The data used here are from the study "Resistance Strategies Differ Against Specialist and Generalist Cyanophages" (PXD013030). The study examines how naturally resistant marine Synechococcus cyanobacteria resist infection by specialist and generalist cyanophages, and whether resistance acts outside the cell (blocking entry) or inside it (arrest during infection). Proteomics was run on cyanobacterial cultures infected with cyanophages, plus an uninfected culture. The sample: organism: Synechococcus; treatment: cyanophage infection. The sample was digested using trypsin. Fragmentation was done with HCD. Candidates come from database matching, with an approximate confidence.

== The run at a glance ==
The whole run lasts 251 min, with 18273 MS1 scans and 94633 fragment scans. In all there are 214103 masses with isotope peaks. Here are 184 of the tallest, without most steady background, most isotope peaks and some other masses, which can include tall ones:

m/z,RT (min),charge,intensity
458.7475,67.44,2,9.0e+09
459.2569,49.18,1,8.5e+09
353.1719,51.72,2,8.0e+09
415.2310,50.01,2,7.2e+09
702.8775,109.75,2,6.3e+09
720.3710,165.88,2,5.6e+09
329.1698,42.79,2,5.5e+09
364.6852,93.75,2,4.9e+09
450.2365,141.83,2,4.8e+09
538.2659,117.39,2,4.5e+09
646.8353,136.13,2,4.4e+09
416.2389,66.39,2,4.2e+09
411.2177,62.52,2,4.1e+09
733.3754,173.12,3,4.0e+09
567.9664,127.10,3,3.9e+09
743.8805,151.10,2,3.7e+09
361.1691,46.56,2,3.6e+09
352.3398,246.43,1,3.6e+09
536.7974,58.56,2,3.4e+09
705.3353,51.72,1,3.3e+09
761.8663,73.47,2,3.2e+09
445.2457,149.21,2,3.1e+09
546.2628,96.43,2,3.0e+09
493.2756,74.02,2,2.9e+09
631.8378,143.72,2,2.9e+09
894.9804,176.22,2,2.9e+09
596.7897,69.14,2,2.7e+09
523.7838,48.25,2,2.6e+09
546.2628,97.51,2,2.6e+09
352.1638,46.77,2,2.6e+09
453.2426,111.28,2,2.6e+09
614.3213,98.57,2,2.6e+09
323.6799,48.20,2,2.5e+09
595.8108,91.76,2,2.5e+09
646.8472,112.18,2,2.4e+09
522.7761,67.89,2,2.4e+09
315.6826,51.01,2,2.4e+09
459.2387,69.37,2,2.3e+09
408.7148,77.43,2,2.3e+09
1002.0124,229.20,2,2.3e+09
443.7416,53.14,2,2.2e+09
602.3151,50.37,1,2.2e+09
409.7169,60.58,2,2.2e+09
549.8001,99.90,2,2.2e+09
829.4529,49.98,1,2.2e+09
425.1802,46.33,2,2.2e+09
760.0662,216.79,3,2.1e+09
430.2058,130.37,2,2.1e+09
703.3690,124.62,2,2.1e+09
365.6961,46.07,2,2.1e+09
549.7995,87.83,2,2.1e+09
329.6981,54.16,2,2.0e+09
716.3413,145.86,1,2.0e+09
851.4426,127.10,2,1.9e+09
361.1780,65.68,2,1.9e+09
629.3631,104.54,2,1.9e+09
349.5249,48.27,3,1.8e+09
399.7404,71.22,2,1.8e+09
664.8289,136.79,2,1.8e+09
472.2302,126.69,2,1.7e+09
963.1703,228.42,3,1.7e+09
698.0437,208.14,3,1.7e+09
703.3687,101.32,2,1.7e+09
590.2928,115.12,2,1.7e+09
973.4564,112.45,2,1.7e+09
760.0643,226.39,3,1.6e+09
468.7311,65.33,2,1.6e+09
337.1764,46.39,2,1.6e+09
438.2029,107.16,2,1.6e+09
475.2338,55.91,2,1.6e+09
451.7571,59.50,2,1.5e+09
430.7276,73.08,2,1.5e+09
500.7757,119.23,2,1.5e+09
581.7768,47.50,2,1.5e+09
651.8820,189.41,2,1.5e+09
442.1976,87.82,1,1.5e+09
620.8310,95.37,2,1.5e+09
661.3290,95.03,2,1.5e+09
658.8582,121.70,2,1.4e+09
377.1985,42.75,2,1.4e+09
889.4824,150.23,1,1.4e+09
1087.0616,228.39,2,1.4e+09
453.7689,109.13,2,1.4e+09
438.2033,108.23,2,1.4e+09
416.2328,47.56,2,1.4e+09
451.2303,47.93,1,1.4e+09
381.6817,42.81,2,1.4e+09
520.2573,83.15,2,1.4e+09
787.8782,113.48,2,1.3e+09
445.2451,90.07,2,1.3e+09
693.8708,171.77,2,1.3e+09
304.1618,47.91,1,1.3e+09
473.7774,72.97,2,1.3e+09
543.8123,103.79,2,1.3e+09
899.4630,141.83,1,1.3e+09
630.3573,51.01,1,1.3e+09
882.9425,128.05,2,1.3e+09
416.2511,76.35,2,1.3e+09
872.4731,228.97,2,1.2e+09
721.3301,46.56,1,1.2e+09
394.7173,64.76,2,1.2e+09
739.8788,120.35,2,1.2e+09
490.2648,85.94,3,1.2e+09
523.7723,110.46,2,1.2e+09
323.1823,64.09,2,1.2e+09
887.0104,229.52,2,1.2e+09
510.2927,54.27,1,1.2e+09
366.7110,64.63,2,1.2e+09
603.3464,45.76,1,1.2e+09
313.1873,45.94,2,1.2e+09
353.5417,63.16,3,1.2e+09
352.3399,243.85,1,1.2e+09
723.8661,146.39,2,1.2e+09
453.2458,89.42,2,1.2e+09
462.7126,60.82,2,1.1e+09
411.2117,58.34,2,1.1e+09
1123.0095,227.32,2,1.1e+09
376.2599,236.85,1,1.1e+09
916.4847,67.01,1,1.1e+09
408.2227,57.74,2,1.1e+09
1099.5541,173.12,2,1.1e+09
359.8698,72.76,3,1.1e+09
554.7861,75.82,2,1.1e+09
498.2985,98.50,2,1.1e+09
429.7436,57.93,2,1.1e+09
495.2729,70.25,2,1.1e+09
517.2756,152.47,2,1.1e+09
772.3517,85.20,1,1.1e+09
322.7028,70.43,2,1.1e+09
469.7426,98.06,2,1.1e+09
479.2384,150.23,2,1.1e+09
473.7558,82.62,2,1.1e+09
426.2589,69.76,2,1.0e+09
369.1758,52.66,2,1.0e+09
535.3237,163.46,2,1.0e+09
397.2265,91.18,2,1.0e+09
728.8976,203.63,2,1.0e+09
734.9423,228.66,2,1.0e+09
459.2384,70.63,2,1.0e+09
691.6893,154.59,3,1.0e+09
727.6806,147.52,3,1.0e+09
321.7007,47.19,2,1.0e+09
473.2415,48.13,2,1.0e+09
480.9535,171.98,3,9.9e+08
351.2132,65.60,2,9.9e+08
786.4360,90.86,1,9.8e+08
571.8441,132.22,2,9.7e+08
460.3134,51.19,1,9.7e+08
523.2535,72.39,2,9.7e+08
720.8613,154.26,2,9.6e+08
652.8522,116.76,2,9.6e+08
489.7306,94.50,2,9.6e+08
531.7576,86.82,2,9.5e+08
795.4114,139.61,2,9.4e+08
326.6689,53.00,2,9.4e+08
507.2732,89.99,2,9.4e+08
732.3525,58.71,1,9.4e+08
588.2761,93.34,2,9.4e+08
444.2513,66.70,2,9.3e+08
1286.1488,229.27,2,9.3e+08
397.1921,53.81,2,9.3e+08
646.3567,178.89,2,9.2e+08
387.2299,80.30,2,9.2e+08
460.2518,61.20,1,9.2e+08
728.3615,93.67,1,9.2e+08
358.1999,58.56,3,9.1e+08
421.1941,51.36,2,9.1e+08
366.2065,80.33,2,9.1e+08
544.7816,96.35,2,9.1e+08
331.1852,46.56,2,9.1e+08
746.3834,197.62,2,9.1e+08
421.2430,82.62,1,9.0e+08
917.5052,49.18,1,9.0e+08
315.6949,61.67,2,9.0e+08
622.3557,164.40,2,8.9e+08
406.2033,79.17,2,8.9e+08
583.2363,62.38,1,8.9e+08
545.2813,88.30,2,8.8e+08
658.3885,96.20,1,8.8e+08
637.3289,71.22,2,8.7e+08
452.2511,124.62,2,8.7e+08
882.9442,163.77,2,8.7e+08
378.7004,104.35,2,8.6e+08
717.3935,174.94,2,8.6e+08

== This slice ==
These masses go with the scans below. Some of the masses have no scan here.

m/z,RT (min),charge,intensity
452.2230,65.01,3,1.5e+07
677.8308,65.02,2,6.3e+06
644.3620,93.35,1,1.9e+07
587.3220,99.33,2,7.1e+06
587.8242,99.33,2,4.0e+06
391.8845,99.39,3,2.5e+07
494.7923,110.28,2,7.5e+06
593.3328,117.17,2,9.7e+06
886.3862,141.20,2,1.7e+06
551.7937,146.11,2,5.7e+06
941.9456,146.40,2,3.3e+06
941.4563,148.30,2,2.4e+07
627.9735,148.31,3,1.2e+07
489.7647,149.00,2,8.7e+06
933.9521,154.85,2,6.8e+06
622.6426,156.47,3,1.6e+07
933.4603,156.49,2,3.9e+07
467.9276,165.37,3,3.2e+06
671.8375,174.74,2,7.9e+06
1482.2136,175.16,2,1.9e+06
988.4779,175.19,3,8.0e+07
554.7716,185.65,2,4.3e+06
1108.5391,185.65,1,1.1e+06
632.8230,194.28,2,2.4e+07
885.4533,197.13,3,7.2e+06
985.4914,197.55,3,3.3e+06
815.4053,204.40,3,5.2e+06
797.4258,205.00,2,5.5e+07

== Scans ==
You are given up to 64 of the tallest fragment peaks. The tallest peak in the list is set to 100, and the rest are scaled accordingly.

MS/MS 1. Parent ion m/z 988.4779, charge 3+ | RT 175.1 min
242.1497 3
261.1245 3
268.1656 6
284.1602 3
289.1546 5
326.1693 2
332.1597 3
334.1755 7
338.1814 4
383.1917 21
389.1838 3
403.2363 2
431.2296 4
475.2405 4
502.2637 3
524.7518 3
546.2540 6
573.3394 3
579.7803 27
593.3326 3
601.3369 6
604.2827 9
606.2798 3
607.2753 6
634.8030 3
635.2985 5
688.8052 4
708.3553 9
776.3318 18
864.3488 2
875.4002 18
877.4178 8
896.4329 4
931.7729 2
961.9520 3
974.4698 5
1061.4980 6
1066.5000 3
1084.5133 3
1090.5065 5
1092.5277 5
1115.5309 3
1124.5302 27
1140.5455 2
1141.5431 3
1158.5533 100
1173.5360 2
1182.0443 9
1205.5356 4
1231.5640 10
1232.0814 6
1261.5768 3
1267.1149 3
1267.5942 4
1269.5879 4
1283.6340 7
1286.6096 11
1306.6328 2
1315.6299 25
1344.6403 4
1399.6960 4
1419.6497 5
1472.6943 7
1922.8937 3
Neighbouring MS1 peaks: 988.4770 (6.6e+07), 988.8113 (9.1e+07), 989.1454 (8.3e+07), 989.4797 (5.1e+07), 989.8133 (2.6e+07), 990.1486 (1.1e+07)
Peak assignments:
m/z 338.1814: y2 +YR
m/z 475.2405: y3 +H
m/z 604.2827: y4 +E
m/z 776.3318: y6 +GD
m/z 875.4002: y7 +V
m/z 974.4698: y8 +V
m/z 1158.5533: y10 +P(ox)A
m/z 579.7803: y10(2+)
m/z 1286.6096: y11 +Q
m/z 1399.6960: y12 +L
m/z 1922.8937: y17
m/z 961.9520: y17(2+)
m/z 1124.5302: y20(2+) +PLD
m/z 1182.0443: y21(2+) +D
m/z 1315.6299: y24(2+) +PAV
m/z 877.4178: y24(3+)
m/z 931.7729: y25(3+) +Y
m/z 334.1755: b3 +GIY
m/z 431.2296: b4 +P
m/z 502.2637: b5 +A
m/z 601.3369: b6 +V
m/z 1140.5455: y10-H2O
m/z 1269.5879: y11-NH3
m/z 634.8030: y11-H2O(2+)
m/z 635.2985: y11-NH3(2+)
m/z 1092.5277: y20-CH4SO(2+)
m/z 1115.5309: y20-H2O(2+)
m/z 1173.5360: y21-NH3(2+)
m/z 403.2363: a4
m/z 573.3394: a6
m/z 242.1497: int. LQ
m/z 261.1245: int. YP
m/z 268.1656: int. PAV
m/z 284.1602: int. P(ox)AV
m/z 326.1693: int. DPL
m/z 332.1597: int. YPA
m/z 383.1917: int. PAVD
m/z 389.1838: int. M(ox)LQ
m/z 593.3326: int. PAVDPL
m/z 1141.5431: y10-H2O isotope
Peptide matches: {"GIYPAVDPLDSTSTM(ox)LQP(ox)AVVGDEHYR": "about even, 50%"}

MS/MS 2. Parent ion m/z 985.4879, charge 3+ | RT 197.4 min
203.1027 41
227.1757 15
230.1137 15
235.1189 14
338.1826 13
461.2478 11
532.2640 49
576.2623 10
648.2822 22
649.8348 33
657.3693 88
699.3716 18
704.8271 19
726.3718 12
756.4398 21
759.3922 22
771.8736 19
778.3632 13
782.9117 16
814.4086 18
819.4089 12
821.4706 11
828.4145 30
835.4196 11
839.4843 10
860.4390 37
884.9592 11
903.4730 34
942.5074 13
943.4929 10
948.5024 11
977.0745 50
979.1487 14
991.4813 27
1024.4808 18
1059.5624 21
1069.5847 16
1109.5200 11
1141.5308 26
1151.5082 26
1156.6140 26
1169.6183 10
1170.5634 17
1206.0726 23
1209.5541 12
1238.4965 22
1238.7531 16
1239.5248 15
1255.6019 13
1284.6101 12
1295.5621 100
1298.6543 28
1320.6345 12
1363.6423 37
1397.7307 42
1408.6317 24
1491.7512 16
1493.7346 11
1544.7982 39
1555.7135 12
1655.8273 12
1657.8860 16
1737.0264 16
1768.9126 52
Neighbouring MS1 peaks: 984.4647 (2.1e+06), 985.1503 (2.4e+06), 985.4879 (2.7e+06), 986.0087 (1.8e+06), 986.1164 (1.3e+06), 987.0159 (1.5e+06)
Peak assignments:
m/z 338.1826: y2 +YR
m/z 532.2640: y4 +GH
m/z 759.3922: y6 +NI
m/z 860.4390: y7 +T
m/z 991.4813: y8 +M
m/z 1151.5082: y9 +C(cam)
m/z 576.2623: y9(2+)
m/z 1295.5621: y11 +GS
m/z 648.2822: y11(2+)
m/z 704.8271: y12(2+) +I
m/z 1555.7135: y13 +F
m/z 778.3632: y13(2+)
m/z 1206.0726: y21(2+)
m/z 1255.6019: y22(2+) +V
m/z 1363.6423: y24(2+) +SE
m/z 227.1757: b2 +LL
m/z 1169.6183: b11
m/z 1298.6543: b12 +E
m/z 649.8348: b12(2+)
m/z 1397.7307: b13 +V
m/z 699.3716: b13(2+)
m/z 1544.7982: b14 +F
m/z 1657.8860: b15 +I
m/z 979.1487: precursor-NH3(3+)
Peptide matches: {"LLSEVAGDRIDEVFIGSC(cam)MTNIGHYR selected as M+2": "almost certain, 99%"}

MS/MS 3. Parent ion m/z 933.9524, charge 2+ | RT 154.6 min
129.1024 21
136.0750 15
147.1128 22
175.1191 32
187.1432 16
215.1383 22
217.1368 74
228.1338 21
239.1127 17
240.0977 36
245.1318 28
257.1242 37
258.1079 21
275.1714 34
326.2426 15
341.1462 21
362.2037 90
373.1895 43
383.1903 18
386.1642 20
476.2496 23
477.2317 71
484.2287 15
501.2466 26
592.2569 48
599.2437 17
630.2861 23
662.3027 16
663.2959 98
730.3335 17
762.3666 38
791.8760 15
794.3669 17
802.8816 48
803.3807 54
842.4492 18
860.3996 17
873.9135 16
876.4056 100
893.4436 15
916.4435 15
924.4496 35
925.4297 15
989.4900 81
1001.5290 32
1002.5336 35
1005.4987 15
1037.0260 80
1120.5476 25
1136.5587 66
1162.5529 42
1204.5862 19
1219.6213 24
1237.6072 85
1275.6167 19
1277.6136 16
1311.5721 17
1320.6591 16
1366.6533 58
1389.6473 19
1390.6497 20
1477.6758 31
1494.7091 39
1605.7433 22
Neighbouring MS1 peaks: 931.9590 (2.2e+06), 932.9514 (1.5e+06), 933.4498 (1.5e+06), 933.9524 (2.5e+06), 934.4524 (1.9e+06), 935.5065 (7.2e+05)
Peak assignments:
m/z 147.1128: y1 +K
m/z 275.1714: y3 +GA
m/z 362.2037: y4 +S
m/z 477.2317: y5 +N(deam)
m/z 592.2569: y6 +D
m/z 663.2959: y7 +A
m/z 762.3666: y8 +V
m/z 876.4056: y9 +N
m/z 989.4900: y10 +L
m/z 1136.5587: y11 +F
m/z 1237.6072: y12 +T
m/z 1366.6533: y13 +E
m/z 1494.7091: y14 +Q
m/z 245.1318: b2 +MI
m/z 373.1895: b3 +Q
m/z 501.2466: b4 +Q
m/z 630.2861: b5 +E
m/z 129.1024: y1-H2O
m/z 1477.6758: y14-NH3
m/z 1605.7433: y15-NH3
m/z 802.8816: y15-H2O(2+)
m/z 803.3807: y15-NH3(2+)
m/z 484.2287: b4-NH3
m/z 860.3996: b7-H2O
m/z 217.1368: a2
m/z 925.4297: precursor-NH3(2+)
m/z 228.1338: int. LN
m/z 240.0977: int. QE-H2O
m/z 257.1242: int. QQ
m/z 258.1079: int. QE
m/z 386.1642: int. QQE
m/z 476.2496: int. TFLN
Peptide matches: {"MIQQETFLNVADN(deam)SGAK": "almost certain, 98%"}

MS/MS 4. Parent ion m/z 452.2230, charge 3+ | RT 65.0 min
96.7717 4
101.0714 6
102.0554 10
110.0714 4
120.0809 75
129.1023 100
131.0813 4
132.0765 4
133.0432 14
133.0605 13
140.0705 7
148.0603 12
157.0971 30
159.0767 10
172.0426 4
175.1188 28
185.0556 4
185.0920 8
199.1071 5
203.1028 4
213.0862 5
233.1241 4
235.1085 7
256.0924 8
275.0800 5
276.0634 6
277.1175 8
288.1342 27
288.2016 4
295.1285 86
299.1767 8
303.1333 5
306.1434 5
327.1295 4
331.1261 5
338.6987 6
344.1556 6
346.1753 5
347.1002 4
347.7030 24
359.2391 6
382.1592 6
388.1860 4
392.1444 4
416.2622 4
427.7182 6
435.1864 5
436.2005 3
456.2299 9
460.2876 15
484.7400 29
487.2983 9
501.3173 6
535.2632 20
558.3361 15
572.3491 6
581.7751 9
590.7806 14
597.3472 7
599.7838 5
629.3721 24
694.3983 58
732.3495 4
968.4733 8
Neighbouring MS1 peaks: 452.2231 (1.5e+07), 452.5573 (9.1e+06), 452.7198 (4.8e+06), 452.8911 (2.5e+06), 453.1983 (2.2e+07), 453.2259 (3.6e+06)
Peak assignments:
m/z 175.1188: y1 +R
m/z 288.2016: y2 +I
m/z 359.2391: y3 +A
m/z 460.2876: y4 +T
m/z 597.3472: y5 +H
m/z 299.1767: y5(2+)
m/z 694.3983: y6 +P
m/z 347.7030: y6(2+)
m/z 427.7182: y7(2+) +C(cam)
m/z 456.2299: y8(2+) +G
m/z 968.4733: y9 +G
m/z 484.7400: y9(2+)
m/z 535.2632: y10(2+) +T
m/z 599.7838: y11(2+) +E
m/z 157.0971: b2 +GV
m/z 338.6987: y6-H2O(2+)
m/z 129.1023: a2
m/z 131.0813: int. TG-CO
m/z 159.0767: int. TG
m/z 275.0800: int. GGC(cam)
m/z 102.0554: immonium E
m/z 110.0714: immonium H
m/z 133.0432: immonium C(cam)
Peptide matches: {"GVETGGC(cam)PHTAIR": "almost certain, 99%"}

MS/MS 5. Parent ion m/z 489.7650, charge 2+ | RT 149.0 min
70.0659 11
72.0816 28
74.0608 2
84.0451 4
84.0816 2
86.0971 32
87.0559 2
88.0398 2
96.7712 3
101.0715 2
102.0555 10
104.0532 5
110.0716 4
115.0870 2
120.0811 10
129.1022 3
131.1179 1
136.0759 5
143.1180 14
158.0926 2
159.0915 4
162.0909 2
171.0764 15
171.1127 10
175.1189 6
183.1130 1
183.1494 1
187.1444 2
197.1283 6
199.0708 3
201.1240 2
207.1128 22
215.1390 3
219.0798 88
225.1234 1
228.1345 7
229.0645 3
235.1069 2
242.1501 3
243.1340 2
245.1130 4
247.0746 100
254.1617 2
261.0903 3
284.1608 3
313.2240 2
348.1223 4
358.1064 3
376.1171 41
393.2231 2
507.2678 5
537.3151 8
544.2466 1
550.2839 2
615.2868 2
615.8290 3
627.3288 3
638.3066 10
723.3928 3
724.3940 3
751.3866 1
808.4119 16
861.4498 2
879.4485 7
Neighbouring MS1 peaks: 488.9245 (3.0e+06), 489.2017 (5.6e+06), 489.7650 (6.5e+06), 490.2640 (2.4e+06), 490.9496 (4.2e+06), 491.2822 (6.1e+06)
Peak assignments:
m/z 175.1189: y1 +R
m/z 393.2231: y3 +AF
m/z 507.2678: y4 +N
m/z 638.3066: y5 +M
m/z 751.3866: y6 +L
m/z 808.4119: y7 +G
m/z 879.4485: y8 +A
m/z 171.1127: b2 +VA
m/z 228.1345: b3 +G
m/z 158.0926: y1-NH3
m/z 143.1180: a2
m/z 242.1501: int. AGL
m/z 72.0816: immonium V
m/z 86.0971: immonium L/I
m/z 87.0559: immonium N
m/z 104.0532: immonium M
m/z 120.0811: immonium F
Peptide matches: {"VAGLMNAFR": "almost certain, 99%"}

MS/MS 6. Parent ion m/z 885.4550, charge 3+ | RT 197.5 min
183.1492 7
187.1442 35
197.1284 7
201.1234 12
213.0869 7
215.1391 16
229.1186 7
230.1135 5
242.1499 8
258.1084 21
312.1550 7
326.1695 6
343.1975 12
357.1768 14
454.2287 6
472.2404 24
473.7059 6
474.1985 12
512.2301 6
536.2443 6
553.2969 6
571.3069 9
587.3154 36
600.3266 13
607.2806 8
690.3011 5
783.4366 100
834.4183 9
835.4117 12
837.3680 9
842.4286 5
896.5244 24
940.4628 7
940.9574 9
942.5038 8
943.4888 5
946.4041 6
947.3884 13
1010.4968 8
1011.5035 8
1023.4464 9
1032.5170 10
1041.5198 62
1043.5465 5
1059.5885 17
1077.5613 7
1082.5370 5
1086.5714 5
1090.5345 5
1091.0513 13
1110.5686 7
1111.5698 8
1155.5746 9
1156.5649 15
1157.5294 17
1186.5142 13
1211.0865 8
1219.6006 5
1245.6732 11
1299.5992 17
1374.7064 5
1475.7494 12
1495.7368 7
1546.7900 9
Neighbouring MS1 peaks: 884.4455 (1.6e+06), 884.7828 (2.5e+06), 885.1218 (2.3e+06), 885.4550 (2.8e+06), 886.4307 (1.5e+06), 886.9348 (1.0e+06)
Peak assignments:
m/z 587.3154: y5
m/z 783.4366: y7 +PV
m/z 896.5244: y8 +L
m/z 1059.5885: y9 +Y
m/z 1245.6732: y10 +W
m/z 1374.7064: y11 +E
m/z 1475.7494: y12 +T
m/z 1546.7900: y13 +A
m/z 842.4286: y14(2+) +H
m/z 215.1391: b2 +TL
m/z 343.1975: b3 +Q
m/z 472.2404: b4 +E
m/z 571.3069: b5 +V
m/z 197.1284: b2-H2O
m/z 326.1695: b3-NH3
m/z 454.2287: b4-H2O
m/z 553.2969: b5-H2O
m/z 187.1442: a2
m/z 201.1234: int. LS
m/z 229.1186: int. EV
m/z 230.1135: int. QE-CO
m/z 242.1499: int. LQ
m/z 258.1084: int. QE
m/z 357.1768: int. QEV
Peptide matches: {"TLQEVVVDSHATEWYLPVPLSDR": "almost certain, 99%"}

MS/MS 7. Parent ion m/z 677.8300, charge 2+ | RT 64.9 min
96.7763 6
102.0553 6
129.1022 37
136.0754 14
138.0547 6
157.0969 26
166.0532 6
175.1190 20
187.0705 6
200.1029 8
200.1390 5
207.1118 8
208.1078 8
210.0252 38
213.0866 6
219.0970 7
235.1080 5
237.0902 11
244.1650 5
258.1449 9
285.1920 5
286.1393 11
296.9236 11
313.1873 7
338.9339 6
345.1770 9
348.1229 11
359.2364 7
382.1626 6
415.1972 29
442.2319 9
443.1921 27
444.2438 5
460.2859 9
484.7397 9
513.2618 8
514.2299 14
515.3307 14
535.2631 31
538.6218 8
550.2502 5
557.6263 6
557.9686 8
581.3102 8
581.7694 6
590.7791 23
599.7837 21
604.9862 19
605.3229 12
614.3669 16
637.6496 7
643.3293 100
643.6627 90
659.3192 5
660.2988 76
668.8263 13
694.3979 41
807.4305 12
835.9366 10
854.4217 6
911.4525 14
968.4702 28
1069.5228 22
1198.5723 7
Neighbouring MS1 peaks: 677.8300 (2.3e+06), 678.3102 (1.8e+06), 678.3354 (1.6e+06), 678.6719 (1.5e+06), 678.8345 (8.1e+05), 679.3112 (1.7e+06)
The same neutral mass as scan 4, at another charge and at about the same time. The peaks in common include that scan's y1, y3, y4, y6, y9, y9(2+), y10(2+) and y11(2+).
Peak assignments:
m/z 175.1190: y1 +R
m/z 359.2364: y3 +AI
m/z 460.2859: y4 +T
m/z 694.3979: y6 +PH
m/z 854.4217: y7 +C(cam)
m/z 911.4525: y8 +G
m/z 968.4702: y9 +G
m/z 484.7397: y9(2+)
m/z 1069.5228: y10 +T
m/z 535.2631: y10(2+)
m/z 1198.5723: y11 +E
m/z 599.7837: y11(2+)
m/z 157.0969: b2 +GV
m/z 286.1393: b3 +E
m/z 590.7791: b12(2+)
m/z 581.7694: b12-H2O(2+)
m/z 129.1022: a2
m/z 258.1449: a3
m/z 668.8263: precursor-H2O(2+)
m/z 102.0553: immonium E
Peptide matches: {"GVETGGC(cam)PHTAIR": "almost certain, 99%"}

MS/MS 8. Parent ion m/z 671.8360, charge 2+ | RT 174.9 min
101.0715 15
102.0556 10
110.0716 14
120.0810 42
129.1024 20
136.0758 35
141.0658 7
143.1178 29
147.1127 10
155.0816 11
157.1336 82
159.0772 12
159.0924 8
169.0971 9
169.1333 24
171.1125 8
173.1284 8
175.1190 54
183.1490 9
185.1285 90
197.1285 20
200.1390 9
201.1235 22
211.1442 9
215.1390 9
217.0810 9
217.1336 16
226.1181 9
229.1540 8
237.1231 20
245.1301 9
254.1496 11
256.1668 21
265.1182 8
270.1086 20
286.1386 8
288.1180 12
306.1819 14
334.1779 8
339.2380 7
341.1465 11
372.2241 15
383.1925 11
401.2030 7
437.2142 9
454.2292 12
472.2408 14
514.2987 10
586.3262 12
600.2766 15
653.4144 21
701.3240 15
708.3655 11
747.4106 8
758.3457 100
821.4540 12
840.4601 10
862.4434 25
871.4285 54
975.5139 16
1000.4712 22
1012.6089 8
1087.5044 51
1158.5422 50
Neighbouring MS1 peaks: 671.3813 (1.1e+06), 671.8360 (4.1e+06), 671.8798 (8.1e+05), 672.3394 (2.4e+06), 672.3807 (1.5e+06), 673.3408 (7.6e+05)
Peak assignments:
m/z 175.1190: y1 +R
m/z 437.2142: y3 +FD
m/z 600.2766: y4 +Y
m/z 701.3240: y5 +T
m/z 758.3457: y6 +G
m/z 871.4285: y7 +I
m/z 1000.4712: y8 +E
m/z 1087.5044: y9 +S
m/z 1158.5422: y10 +A
m/z 185.1285: b2 +AL
m/z 256.1668: b3 +A
m/z 472.2408: b5 +SE
m/z 454.2292: b5-H2O
m/z 157.1336: a2
m/z 141.0658: int. AS-H2O
m/z 143.1178: int. IG-CO
m/z 159.0772: int. AS
m/z 171.1125: int. IG
m/z 217.0810: int. SE
m/z 237.1231: int. TY-CO
m/z 265.1182: int. TY
m/z 270.1086: int. ASE-H2O
m/z 288.1180: int. ASE
m/z 401.2030: int. LASE
m/z 102.0556: immonium E
m/z 120.0810: immonium F
m/z 136.0758: immonium Y
Peptide matches: {"ALASEIGTYFDR": "almost certain, 99%"}

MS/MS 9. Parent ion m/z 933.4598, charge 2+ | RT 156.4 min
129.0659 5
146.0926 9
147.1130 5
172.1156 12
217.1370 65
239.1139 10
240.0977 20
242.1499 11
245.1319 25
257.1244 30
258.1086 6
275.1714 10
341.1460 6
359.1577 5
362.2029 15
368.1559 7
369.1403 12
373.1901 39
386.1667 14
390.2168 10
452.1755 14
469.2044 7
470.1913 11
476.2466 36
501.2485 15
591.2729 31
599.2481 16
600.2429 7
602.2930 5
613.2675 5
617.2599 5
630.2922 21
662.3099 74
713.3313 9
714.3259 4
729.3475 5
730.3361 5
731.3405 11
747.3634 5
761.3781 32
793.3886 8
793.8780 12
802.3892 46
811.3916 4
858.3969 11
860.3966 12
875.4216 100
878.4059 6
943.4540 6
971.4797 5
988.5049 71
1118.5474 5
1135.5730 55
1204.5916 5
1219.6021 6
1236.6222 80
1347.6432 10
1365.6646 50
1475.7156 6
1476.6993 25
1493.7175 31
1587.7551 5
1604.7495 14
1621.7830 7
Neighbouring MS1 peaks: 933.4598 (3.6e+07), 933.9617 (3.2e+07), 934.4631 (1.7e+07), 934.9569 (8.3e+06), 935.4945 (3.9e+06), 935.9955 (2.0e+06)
Against scan 3, the neutral mass is about 0.99 Da lighter. Recurring here: scan 3's b2, b3, b4, b5, y1, y3 and y4. Shifted by that mass: that scan's y5 to 476.2466, y6 to 591.2729, y7 to 662.3099, y8 to 761.3781, y9 to 875.4216.
Peak assignments:
m/z 147.1130: y1 +K
m/z 275.1714: y3 +GA
m/z 362.2029: y4 +S
m/z 476.2466: y5 +N
m/z 591.2729: y6 +D
m/z 662.3099: y7 +A
m/z 761.3781: y8 +V
m/z 875.4216: y9 +N
m/z 988.5049: y10 +L
m/z 1135.5730: y11 +F
m/z 1236.6222: y12 +T
m/z 1365.6646: y13 +E
m/z 1493.7175: y14 +Q
m/z 747.3634: y14(2+)
m/z 1621.7830: y15 +Q
m/z 811.3916: y15(2+)
m/z 245.1319: b2 +MI
m/z 373.1901: b3 +Q
m/z 501.2485: b4 +Q
m/z 630.2922: b5 +E
m/z 731.3405: b6 +T
m/z 878.4059: b7 +F
m/z 1204.5916: b10 +LNV
m/z 858.3969: y9-NH3
m/z 971.4797: y10-NH3
m/z 1118.5474: y11-NH3
m/z 1219.6021: y12-NH3
m/z 1347.6432: y13-H2O
m/z 1475.7156: y14-H2O
m/z 1476.6993: y14-NH3
m/z 1604.7495: y15-NH3
m/z 802.3892: y15-H2O(2+)
m/z 613.2675: b5-NH3
m/z 713.3313: b6-H2O
m/z 860.3966: b7-H2O
m/z 217.1370: a2
m/z 602.2930: a5
m/z 129.0659: int. GA
m/z 240.0977: int. QE-H2O
m/z 242.1499: int. IQ
m/z 257.1244: int. QQ
m/z 258.1086: int. QE
m/z 341.1460: int. QET-H2O
m/z 359.1577: int. QET
m/z 368.1559: int. QQE-H2O
m/z 386.1667: int. QQE
Peptide matches: {"MIQQETFLNVADNSGAK": "almost certain, 99%"}

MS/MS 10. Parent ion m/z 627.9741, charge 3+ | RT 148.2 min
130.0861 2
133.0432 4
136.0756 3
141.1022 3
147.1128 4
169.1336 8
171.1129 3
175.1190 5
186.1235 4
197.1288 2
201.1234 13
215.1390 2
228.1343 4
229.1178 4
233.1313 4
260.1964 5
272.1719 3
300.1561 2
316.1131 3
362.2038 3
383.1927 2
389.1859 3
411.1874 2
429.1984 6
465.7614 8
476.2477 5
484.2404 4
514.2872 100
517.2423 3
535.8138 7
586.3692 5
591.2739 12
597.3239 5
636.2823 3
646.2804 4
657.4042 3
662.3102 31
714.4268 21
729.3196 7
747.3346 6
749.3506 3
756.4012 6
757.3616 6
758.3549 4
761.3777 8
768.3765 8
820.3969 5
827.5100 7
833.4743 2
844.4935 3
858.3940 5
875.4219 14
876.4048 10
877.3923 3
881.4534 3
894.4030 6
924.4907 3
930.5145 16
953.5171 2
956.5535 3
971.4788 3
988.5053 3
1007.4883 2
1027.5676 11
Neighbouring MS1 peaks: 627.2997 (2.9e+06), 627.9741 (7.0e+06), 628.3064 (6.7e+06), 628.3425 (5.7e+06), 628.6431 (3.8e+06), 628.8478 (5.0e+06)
Against scan 9, the neutral mass is about 16.00 Da heavier. Shared peaks include scan 9's y1, y4, y5, y6, y7, y8, y9 and y10. Shifted by that mass: that scan's b3 to 389.1859, b4 to 517.2423, b5 to 646.2804, b6 to 747.3346, b7 to 894.4030.
Peak assignments:
m/z 147.1128: y1 +K
m/z 362.2038: y4 +SGA
m/z 476.2477: y5 +N
m/z 591.2739: y6 +D
m/z 662.3102: y7 +A
m/z 761.3777: y8 +V
m/z 875.4219: y9 +N
m/z 988.5053: y10 +L
m/z 389.1859: b3 +M(ox)IQ
m/z 517.2423: b4 +Q
m/z 646.2804: b5 +E
m/z 747.3346: b6 +T
m/z 894.4030: b7 +F
m/z 1007.4883: b8 +L
m/z 130.0861: y1-NH3
m/z 201.1234: y2-NH3
m/z 858.3940: y9-NH3
m/z 971.4788: y10-NH3
m/z 197.1288: b2-CH4SO
m/z 729.3196: b6-H2O
m/z 233.1313: a2
Peptide matches: {"M(ox)IQQETFLNVADNSGAK": "almost certain, 99%"}

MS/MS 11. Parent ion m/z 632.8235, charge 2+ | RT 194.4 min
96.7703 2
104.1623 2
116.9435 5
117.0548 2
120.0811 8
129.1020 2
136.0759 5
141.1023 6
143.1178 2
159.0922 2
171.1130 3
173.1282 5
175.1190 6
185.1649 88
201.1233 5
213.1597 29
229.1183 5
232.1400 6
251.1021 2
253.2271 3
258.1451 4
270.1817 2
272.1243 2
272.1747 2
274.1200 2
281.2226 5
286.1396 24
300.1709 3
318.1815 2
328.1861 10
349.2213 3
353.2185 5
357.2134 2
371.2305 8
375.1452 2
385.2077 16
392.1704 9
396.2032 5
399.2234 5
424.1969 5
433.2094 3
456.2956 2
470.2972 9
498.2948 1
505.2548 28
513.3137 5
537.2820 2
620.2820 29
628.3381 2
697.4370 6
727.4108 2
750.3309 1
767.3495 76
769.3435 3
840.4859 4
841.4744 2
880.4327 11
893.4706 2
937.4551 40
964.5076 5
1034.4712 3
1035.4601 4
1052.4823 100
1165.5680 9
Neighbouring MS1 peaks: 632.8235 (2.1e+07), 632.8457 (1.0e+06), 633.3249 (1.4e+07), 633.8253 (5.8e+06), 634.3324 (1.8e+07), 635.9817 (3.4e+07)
Peak assignments:
m/z 175.1190: y1 +R
m/z 620.2820: y5
m/z 767.3495: y6 +F
m/z 880.4327: y7 +L
m/z 937.4551: y8 +G
m/z 1052.4823: y9 +D
m/z 1165.5680: y10 +L
m/z 213.1597: b2 +VL
m/z 328.1861: b3 +D
m/z 385.2077: b4 +G
m/z 498.2948: b5 +L
m/z 750.3309: y6-NH3
m/z 1034.4712: y9-H2O
m/z 1035.4601: y9-NH3
m/z 185.1649: a2
m/z 357.2134: a4
m/z 470.2972: a5
m/z 143.1178: int. GL-CO
m/z 171.1130: int. GL
m/z 201.1233: int. LD-CO
m/z 229.1183: int. LD
m/z 274.1200: int. LC(cam)
m/z 286.1396: int. LDG
m/z 318.1815: int. GLF
m/z 399.2234: int. LDGL
m/z 433.2094: int. DGLF
m/z 120.0811: immonium F
Peptide matches: {"VLDGLFGLC(cam)DR": "almost certain, 98%"}

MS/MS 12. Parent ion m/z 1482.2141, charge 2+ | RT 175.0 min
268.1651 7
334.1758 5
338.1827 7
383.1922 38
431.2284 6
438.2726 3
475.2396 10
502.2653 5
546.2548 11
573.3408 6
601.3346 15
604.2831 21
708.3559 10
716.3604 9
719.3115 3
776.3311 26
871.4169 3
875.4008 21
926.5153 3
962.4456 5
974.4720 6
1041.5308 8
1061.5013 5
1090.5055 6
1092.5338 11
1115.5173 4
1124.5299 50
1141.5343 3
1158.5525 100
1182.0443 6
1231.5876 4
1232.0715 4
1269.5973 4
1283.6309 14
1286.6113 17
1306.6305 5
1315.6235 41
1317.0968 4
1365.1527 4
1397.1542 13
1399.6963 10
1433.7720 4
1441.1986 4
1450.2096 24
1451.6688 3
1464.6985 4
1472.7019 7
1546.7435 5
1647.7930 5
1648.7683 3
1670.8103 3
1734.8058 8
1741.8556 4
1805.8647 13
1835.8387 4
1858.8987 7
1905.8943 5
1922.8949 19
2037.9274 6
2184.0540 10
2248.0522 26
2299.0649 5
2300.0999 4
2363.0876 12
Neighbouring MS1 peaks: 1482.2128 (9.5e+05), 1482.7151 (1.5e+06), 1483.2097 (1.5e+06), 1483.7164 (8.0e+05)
Peak assignments:
m/z 338.1827: y2 +YR
m/z 475.2396: y3 +H
m/z 604.2831: y4 +E
m/z 719.3115: y5 +D
m/z 776.3311: y6 +G
m/z 875.4008: y7 +V
m/z 974.4720: y8 +V
m/z 1158.5525: y10 +P(ox)A
m/z 1286.6113: y11 +Q
m/z 1399.6963: y12 +L
m/z 1546.7435: y13 +M(ox)
m/z 1647.7930: y14 +T
m/z 1734.8058: y15 +S
m/z 1922.8949: y17 +ST
m/z 2037.9274: y18 +D
m/z 2248.0522: y20 +PL
m/z 1124.5299: y20(2+)
m/z 2363.0876: y21 +D
m/z 1182.0443: y21(2+)
m/z 1231.5876: y22(2+) +V
m/z 1315.6235: y24(2+) +PA
m/z 1397.1542: y25(2+) +Y
m/z 334.1758: b3 +GIY
m/z 431.2284: b4 +P
m/z 502.2653: b5 +A
m/z 601.3346: b6 +V
m/z 716.3604: b7 +D
m/z 1041.5308: b10 +PLD
m/z 1805.8647: b17
m/z 1141.5343: y10-NH3
m/z 1670.8103: y15-CH4SO
m/z 1858.8987: y17-CH4SO
m/z 2184.0540: y20-CH4SO
m/z 1092.5338: y20-CH4SO(2+)
m/z 1115.5173: y20-H2O(2+)
m/z 1283.6309: y24-CH4SO(2+)
m/z 1365.1527: y25-CH4SO(2+)
m/z 1741.8556: b17-CH4SO
m/z 573.3408: a6
m/z 1450.2096: precursor-CH4SO(2+)
m/z 268.1651: int. PAV
m/z 383.1922: int. PAVD
Peptide matches: {"GIYPAVDPLDSTSTM(ox)LQP(ox)AVVGDEHYR": "about even, 50%"}

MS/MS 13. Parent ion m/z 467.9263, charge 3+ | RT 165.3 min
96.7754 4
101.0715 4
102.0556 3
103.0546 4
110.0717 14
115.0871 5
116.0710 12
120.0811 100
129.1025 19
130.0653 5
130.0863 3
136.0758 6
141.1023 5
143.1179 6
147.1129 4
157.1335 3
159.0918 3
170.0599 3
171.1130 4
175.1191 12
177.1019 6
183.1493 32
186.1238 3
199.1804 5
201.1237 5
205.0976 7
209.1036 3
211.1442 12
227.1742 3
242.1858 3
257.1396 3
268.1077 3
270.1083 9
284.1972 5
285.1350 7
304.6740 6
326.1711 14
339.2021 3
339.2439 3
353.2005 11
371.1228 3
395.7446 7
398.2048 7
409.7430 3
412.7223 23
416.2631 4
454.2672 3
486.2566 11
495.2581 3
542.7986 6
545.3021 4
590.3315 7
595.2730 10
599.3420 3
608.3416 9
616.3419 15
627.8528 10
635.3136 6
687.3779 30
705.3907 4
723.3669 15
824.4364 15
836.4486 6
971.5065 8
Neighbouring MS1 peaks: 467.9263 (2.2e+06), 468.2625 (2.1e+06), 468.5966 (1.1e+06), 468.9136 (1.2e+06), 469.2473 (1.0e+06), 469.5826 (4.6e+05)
Peak assignments:
m/z 175.1191: y1 +R
m/z 416.2631: y3 +LQ
m/z 545.3021: y4 +E
m/z 616.3419: y5 +A
m/z 687.3779: y6 +A
m/z 824.4364: y7 +H
m/z 412.7223: y7(2+)
m/z 971.5065: y8 +F
m/z 486.2566: y8(2+)
m/z 542.7986: y9(2+) +I
m/z 599.3420: y10(2+) +L
m/z 627.8528: y11(2+) +G
m/z 205.0976: b2 +FG
m/z 590.3315: y10-H2O(2+)
m/z 177.1019: a2
m/z 143.1179: int. GL-CO
m/z 171.1130: int. GL
m/z 199.1804: int. LI-CO
m/z 209.1036: int. HA
m/z 227.1742: int. LI
m/z 257.1396: int. FH-CO
m/z 284.1972: int. GLI
m/z 285.1350: int. FH
m/z 101.0715: immonium Q
m/z 102.0556: immonium E
m/z 110.0717: immonium H
m/z 120.0811: immonium F
Peptide matches: {"FGLIFHAAELQR": "almost certain, 99%"}

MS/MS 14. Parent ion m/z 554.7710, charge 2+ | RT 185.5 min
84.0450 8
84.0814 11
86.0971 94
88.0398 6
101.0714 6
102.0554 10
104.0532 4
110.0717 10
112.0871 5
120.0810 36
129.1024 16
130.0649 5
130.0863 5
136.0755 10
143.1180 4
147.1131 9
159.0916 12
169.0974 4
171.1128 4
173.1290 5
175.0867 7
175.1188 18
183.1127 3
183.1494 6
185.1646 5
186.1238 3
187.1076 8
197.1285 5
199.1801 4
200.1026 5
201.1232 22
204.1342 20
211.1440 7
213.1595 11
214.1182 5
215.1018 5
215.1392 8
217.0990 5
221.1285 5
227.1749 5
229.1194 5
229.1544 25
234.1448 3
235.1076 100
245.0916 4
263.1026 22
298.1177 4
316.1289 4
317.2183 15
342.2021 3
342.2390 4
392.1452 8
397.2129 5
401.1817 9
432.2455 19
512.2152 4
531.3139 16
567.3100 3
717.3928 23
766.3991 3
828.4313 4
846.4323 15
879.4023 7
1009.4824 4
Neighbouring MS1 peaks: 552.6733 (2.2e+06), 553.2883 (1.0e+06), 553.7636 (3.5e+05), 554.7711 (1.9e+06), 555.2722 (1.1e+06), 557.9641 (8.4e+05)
Peak assignments:
m/z 147.1131: y1 +K
m/z 204.1342: y2 +G
m/z 317.2183: y3 +I
m/z 432.2455: y4 +D
m/z 531.3139: y5 +V
m/z 717.3928: y6 +W
m/z 846.4323: y7 +E
m/z 263.1026: b2 +DF
m/z 392.1452: b3 +E
m/z 129.1024: y1-H2O
m/z 130.0863: y1-NH3
m/z 186.1238: y2-H2O
m/z 187.1076: y2-NH3
m/z 828.4313: y7-H2O
m/z 245.0916: b2-H2O
m/z 88.0398: a1
m/z 235.1076: a2
m/z 143.1180: int. IG-CO
m/z 171.1128: int. IG
m/z 201.1232: int. DI-CO
m/z 215.1018: int. VD
m/z 229.1194: int. DI
m/z 298.1177: int. EW-H2O
m/z 316.1289: int. EW
m/z 401.1817: int. WVD
m/z 84.0450: immonium E-H2O
m/z 84.0814: immonium K-NH3
m/z 86.0971: immonium L/I
m/z 102.0554: immonium E
m/z 120.0810: immonium F
m/z 159.0916: immonium W
Peptide matches: {"DFEWVDIGK": "almost certain, 99%"}

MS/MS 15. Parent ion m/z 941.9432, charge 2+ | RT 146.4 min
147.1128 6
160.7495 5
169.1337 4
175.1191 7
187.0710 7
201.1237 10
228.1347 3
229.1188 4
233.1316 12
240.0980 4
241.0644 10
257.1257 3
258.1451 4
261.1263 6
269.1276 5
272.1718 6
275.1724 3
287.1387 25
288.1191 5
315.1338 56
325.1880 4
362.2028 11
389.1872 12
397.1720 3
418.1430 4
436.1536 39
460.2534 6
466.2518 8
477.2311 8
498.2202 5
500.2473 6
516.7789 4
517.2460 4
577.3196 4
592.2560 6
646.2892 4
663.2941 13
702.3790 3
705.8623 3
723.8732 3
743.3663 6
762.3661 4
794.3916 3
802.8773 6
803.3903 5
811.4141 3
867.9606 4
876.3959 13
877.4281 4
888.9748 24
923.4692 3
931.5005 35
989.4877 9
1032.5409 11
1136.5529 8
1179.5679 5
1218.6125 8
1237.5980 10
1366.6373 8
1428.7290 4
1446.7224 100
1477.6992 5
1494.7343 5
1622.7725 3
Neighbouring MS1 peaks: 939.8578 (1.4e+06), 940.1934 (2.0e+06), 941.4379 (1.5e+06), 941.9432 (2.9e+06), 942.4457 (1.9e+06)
Against scan 10, this peptide measures about 0.97 Da heavier. Recurring here: scan 10's b3, b4, b5, y1 and y4. Moved by the same mass: scan 10's y5 to 477.2311, y6 to 592.2560, y7 to 663.2941, y8 to 762.3661, y9 to 876.3959.
Peak assignments:
m/z 147.1128: y1 +K
m/z 275.1724: y3 +GA
m/z 362.2028: y4 +S
m/z 477.2311: y5 +N(deam)
m/z 592.2560: y6 +D
m/z 663.2941: y7 +A
m/z 762.3661: y8 +V
m/z 876.3959: y9 +N
m/z 989.4877: y10 +L
m/z 1136.5529: y11 +F
m/z 1237.5980: y12 +T
m/z 1366.6373: y13 +E
m/z 1494.7343: y14 +Q
m/z 1622.7725: y15 +Q
m/z 261.1263: b2 +M(ox)I
m/z 389.1872: b3 +Q
m/z 517.2460: b4 +Q
m/z 646.2892: b5 +E
m/z 201.1237: y2-NH3
m/z 258.1451: y3-NH3
m/z 1477.6992: y14-NH3
m/z 802.8773: y15-H2O(2+)
m/z 325.1880: b3-CH4SO
m/z 233.1316: a2
Peptide matches: {"M(ox)IQQETFLNVADN(deam)SGAK": "almost certain, 99%"}

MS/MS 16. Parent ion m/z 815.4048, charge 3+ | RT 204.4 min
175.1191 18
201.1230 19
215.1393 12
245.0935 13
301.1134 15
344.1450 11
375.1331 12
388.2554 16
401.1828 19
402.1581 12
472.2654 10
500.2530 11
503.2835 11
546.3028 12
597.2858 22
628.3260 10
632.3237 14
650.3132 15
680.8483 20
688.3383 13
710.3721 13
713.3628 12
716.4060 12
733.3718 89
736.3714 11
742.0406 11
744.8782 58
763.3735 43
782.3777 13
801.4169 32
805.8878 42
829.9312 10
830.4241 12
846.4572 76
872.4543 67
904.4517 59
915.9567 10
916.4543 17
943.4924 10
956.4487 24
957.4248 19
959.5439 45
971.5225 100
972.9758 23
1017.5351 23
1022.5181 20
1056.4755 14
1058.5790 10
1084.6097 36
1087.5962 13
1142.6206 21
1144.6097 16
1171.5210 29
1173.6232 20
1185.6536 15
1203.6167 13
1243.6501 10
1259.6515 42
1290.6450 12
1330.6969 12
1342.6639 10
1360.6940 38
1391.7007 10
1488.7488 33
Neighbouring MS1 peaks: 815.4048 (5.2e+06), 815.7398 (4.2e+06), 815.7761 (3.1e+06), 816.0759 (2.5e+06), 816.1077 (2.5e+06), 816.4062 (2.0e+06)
Peak assignments:
m/z 175.1191: y1 +R
m/z 1488.7488: y13
m/z 744.8782: y13(2+)
m/z 801.4169: y14(2+) +L
m/z 829.9312: y15(2+) +G
m/z 915.9567: y17(2+) +GD
m/z 972.9758: y18(2+) +N
m/z 1022.5181: y19(2+) +V
m/z 763.3735: y21(3+) +PM(ox)
m/z 782.3777: y22(3+) +G
m/z 401.1828: b4
m/z 500.2530: b5 +V
m/z 956.4487: b10
m/z 904.4517: b18(2+)
m/z 736.3714: y13-NH3(2+)
m/z 916.4543: y17(2+) isotope
Peptide matches: {"VGPM(ox)VNGDGLATSWVGHIVFTDR": "less likely, 35%"}

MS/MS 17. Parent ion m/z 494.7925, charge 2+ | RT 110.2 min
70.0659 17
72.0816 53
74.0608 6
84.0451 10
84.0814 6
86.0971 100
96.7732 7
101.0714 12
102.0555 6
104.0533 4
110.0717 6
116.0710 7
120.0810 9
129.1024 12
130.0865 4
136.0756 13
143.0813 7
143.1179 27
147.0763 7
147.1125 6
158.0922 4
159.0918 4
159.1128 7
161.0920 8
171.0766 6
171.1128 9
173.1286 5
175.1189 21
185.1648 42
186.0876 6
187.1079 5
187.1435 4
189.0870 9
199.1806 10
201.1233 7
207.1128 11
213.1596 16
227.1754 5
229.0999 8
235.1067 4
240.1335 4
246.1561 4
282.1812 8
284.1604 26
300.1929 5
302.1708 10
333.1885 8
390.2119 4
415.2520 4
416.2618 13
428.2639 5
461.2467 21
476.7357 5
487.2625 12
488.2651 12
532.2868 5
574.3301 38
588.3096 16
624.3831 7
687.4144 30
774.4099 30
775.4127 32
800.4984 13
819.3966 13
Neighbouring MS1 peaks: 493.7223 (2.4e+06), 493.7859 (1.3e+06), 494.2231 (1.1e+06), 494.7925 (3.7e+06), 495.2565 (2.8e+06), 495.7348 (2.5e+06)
Peak assignments:
m/z 175.1189: y1 +R
m/z 246.1561: y2 +A
m/z 333.1885: y3 +S
m/z 461.2467: y4 +Q
m/z 574.3301: y5 +L
m/z 687.4144: y6 +L
m/z 800.4984: y7 +L
m/z 189.0870: b2 +ST
m/z 302.1708: b3 +L
m/z 415.2520: b4 +L
m/z 158.0922: y1-NH3
m/z 171.0766: b2-H2O
m/z 284.1604: b3-H2O
m/z 161.0920: a2
m/z 74.0608: immonium T
m/z 84.0451: immonium Q-NH3
m/z 86.0971: immonium L/I
m/z 101.0714: immonium Q
Peptide matches: {"STLLLQSAR": "almost certain, 99%"}

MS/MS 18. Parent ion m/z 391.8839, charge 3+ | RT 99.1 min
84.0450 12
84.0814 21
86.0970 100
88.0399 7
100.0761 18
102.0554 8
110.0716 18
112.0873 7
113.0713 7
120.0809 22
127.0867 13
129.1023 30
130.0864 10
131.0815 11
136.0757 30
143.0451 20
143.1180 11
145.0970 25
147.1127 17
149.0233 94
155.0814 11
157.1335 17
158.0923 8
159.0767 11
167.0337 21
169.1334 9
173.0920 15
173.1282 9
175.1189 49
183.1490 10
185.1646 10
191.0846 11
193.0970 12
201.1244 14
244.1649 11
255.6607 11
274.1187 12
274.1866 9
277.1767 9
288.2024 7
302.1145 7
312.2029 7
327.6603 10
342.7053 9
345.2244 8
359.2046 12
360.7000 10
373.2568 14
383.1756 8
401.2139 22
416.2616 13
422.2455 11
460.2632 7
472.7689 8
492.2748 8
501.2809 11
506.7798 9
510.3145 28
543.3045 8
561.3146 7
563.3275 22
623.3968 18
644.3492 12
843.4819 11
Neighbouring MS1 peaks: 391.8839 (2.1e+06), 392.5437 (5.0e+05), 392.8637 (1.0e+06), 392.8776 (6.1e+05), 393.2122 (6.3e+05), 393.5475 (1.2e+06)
Peak assignments:
m/z 175.1189: y1 +R
m/z 274.1866: y2 +V
m/z 373.2568: y3 +V
m/z 510.3145: y4 +H
m/z 255.6607: y4(2+)
m/z 623.3968: y5 +L
m/z 312.2029: y5(2+)
m/z 843.4819: y7 +GY
m/z 422.2455: y7(2+)
m/z 472.7689: y8(2+) +T
m/z 501.2809: y9(2+) +G
m/z 173.0920: b2 +AT
m/z 158.0923: y1-NH3
m/z 492.2748: y9-H2O(2+)
m/z 155.0814: b2-H2O
m/z 145.0970: a2
m/z 86.0970: immonium L/I
m/z 110.0716: immonium H
m/z 112.0873: immonium R-NH3
m/z 136.0757: immonium Y
Peptide matches: {"ATGTGYLHVVR": "almost certain, 99%"}

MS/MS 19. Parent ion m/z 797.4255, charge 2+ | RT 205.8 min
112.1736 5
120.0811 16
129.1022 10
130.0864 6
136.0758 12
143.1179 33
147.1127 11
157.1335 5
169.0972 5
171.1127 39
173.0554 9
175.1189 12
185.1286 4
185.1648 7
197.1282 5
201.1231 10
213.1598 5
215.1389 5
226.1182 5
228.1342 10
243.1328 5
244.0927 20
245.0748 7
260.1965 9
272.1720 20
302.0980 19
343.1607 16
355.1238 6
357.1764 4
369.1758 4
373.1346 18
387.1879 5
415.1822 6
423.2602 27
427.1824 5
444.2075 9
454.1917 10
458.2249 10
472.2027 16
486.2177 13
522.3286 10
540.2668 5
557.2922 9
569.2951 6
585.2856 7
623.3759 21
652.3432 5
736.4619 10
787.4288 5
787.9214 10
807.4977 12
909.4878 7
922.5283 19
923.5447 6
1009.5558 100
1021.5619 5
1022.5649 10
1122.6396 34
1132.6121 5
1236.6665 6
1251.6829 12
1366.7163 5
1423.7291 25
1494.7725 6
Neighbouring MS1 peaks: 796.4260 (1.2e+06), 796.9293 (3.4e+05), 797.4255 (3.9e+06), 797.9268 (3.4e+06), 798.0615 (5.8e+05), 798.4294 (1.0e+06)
Peak assignments: nothing assigned
Peptide matches: no peptide assigned

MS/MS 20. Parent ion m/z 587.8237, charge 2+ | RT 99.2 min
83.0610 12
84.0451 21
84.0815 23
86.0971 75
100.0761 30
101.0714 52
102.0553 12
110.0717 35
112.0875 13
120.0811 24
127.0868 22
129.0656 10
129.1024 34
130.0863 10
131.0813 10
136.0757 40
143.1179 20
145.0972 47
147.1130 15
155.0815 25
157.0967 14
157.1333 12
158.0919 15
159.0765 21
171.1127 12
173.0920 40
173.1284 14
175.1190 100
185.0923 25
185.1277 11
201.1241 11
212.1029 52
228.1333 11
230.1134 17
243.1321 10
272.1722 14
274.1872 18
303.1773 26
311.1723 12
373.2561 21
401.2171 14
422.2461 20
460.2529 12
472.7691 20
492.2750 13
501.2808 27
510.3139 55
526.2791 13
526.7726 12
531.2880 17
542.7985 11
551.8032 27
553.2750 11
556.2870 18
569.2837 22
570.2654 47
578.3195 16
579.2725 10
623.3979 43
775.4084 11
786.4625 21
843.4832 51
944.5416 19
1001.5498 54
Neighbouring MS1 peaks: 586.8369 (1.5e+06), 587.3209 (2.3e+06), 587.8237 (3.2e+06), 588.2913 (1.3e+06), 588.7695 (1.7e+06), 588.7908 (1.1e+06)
Peak assignments:
m/z 175.1190: y1 +R
m/z 274.1872: y2 +V
m/z 373.2561: y3 +V
m/z 510.3139: y4 +H
m/z 623.3979: y5 +L
m/z 786.4625: y6 +Y
m/z 843.4832: y7 +G
m/z 422.2461: y7(2+)
m/z 472.7691: y8(2+) +T
m/z 1001.5498: y9 +G
m/z 501.2808: y9(2+)
m/z 551.8032: y10(2+) +T
m/z 173.0920: b2 +AT
m/z 230.1134: b3 +G
m/z 158.0919: y1-NH3
m/z 492.2750: y9-H2O(2+)
m/z 542.7985: y10-H2O(2+)
m/z 155.0815: b2-H2O
m/z 212.1029: b3-H2O
m/z 145.0972: a2
m/z 578.3195: precursor-H2O(2+)
m/z 131.0813: int. TG-CO
m/z 159.0765: int. TG
m/z 86.0971: immonium L/I
m/z 110.0717: immonium H
m/z 112.0875: immonium R-NH3
m/z 136.0757: immonium Y
Peptide matches: {"ATGTGYLHVVR selected as M+1": "almost certain, 99%"}

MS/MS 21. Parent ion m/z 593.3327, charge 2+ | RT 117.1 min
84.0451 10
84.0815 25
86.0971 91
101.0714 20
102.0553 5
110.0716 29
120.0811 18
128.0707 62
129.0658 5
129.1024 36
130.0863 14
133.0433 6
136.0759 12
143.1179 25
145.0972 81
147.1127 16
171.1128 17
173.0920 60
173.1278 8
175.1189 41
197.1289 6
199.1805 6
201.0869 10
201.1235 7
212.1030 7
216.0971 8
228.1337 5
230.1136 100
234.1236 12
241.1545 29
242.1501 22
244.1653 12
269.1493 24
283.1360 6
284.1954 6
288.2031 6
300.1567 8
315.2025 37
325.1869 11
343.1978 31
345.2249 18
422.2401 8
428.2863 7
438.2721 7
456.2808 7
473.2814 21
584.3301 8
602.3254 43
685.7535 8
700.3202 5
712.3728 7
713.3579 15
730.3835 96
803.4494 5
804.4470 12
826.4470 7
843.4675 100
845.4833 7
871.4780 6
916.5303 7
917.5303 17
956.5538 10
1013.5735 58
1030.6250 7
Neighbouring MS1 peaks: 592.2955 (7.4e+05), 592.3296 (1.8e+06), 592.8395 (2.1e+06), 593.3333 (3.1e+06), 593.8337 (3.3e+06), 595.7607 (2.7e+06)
Peak assignments:
m/z 175.1189: y1 +R
m/z 288.2031: y2 +I
m/z 345.2249: y3 +G
m/z 473.2814: y4 +Q
m/z 602.3254: y5 +E
m/z 730.3835: y6 +Q
m/z 843.4675: y7 +L
m/z 422.2401: y7(2+)
m/z 956.5538: y8 +L
m/z 1013.5735: y9 +G
m/z 173.0920: b2 +TA
m/z 230.1136: b3 +G
m/z 343.1978: b4 +L
m/z 456.2808: b5 +L
m/z 712.3728: y6-H2O
m/z 713.3579: y6-NH3
m/z 826.4470: y7-NH3
m/z 212.1030: b3-H2O
m/z 325.1869: b4-H2O
m/z 438.2721: b5-H2O
m/z 145.0972: a2
m/z 315.2025: a4
m/z 428.2863: a5
m/z 129.0658: int. AG
m/z 143.1179: int. GL-CO
m/z 171.1128: int. GL
m/z 242.1501: int. LQ
m/z 284.1954: int. GLL
m/z 84.0451: immonium E-H2O
m/z 86.0971: immonium L/I
m/z 101.0714: immonium Q
m/z 102.0553: immonium E
Peptide matches: {"TAGLLQEQGIR": "almost certain, 99%"}

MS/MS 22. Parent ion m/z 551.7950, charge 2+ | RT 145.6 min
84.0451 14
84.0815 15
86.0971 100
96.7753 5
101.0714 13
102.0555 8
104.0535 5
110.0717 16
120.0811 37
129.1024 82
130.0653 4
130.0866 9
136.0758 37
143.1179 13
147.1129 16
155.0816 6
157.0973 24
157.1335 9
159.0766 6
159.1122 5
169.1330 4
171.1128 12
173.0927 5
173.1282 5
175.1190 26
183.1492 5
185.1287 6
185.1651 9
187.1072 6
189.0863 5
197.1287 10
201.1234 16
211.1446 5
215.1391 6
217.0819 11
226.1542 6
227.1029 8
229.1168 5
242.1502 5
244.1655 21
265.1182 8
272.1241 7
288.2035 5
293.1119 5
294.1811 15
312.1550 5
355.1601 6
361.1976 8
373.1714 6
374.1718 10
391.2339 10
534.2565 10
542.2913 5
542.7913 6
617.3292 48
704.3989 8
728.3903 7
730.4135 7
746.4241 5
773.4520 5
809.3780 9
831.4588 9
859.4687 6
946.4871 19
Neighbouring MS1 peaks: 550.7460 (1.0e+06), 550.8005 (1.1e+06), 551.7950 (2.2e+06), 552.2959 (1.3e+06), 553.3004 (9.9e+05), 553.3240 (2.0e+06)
Peak assignments:
m/z 147.1129: y1 +K
m/z 244.1655: y2 +P
m/z 391.2339: y3 +F
m/z 617.3292: y5 +PE
m/z 730.4135: y6 +L
m/z 831.4588: y7 +T
m/z 946.4871: y8 +D
m/z 157.0973: b2 +GV
m/z 272.1241: b3 +D
m/z 373.1714: b4 +T
m/z 130.0866: y1-NH3
m/z 226.1542: y2-H2O
m/z 355.1601: b4-H2O
m/z 129.1024: a2
m/z 542.7913: precursor-H2O(2+)
m/z 183.1492: int. LP-CO
m/z 189.0863: int. DT-CO
m/z 197.1287: int. TL-H2O
m/z 211.1446: int. LP
m/z 215.1391: int. TL
m/z 217.0819: int. DT
m/z 227.1029: int. PE
m/z 374.1718: int. PEF
m/z 84.0451: immonium E-H2O
m/z 84.0815: immonium K-NH3
m/z 86.0971: immonium L/I
m/z 102.0555: immonium E
m/z 120.0811: immonium F
Peptide matches: {"GVDTLPEFPK": "almost certain, 99%"}

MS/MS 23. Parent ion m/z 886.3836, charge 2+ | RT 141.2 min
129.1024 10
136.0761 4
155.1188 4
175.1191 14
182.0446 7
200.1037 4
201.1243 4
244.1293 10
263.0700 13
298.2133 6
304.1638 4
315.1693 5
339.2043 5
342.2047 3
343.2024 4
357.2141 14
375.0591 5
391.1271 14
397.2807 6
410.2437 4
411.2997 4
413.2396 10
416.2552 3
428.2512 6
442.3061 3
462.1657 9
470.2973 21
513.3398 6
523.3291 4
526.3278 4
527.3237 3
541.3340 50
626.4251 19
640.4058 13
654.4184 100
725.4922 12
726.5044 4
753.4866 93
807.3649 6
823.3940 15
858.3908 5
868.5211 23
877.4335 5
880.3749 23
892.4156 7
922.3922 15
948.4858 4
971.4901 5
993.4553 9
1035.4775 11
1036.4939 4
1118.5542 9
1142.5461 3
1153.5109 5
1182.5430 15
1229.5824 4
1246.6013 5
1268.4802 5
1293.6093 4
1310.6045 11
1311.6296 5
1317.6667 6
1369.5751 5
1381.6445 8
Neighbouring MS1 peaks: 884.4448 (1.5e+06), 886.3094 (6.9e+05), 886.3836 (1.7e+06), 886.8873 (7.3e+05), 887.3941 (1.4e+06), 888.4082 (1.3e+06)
Peak assignments:
m/z 175.1191: y1 +R
m/z 304.1638: y2 +E
m/z 807.3649: y6
m/z 922.3922: y7 +D
m/z 1035.4775: y8 +L
m/z 1182.5430: y9 +F
m/z 1310.6045: y10 +Q
m/z 1381.6445: y11 +A
m/z 263.0700: b2 +DM(ox)
m/z 391.1271: b3 +Q
m/z 462.1657: b4 +A
m/z 858.3908: y7-CH4SO
m/z 1118.5542: y9-CH4SO
m/z 1246.6013: y10-CH4SO
Peptide matches: {"DM(ox)QAQFLDNM(ox)ELER": "almost certain, 99%"}

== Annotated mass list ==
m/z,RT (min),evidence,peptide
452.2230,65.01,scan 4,GVETGGC(cam)PHTAIR
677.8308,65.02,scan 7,GVETGGC(cam)PHTAIR
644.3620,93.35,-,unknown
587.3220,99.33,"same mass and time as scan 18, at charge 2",ATGTGYLHVVR
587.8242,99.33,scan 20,ATGTGYLHVVR selected as M+1
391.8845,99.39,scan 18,ATGTGYLHVVR
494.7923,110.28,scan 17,STLLLQSAR
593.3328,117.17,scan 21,TAGLLQEQGIR
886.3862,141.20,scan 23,DM(ox)QAQFLDNM(ox)ELER
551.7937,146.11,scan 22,GVDTLPEFPK
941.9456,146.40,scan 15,M(ox)IQQETFLNVADN(deam)SGAK
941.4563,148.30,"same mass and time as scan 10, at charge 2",M(ox)IQQETFLNVADNSGAK
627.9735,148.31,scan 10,M(ox)IQQETFLNVADNSGAK
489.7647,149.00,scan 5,VAGLMNAFR
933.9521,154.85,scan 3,MIQQETFLNVADN(deam)SGAK
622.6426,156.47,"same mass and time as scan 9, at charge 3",MIQQETFLNVADNSGAK
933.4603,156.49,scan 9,MIQQETFLNVADNSGAK
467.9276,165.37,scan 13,FGLIFHAAELQR
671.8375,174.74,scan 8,ALASEIGTYFDR
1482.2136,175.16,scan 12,GIYPAVDPLDSTSTM(ox)LQP(ox)AVVGDEHYR (uncertain)
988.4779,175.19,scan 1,GIYPAVDPLDSTSTM(ox)LQP(ox)AVVGDEHYR (uncertain)
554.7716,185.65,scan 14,DFEWVDIGK
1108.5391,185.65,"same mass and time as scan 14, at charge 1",DFEWVDIGK
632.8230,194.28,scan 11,VLDGLFGLC(cam)DR
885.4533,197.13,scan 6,TLQEVVVDSHATEWYLPVPLSDR
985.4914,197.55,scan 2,LLSEVAGDRIDEVFIGSC(cam)MTNIGHYR selected as M+2
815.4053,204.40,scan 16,VGPM(ox)VNGDGLATSWVGHIVFTDR (only a guess)
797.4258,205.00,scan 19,unknown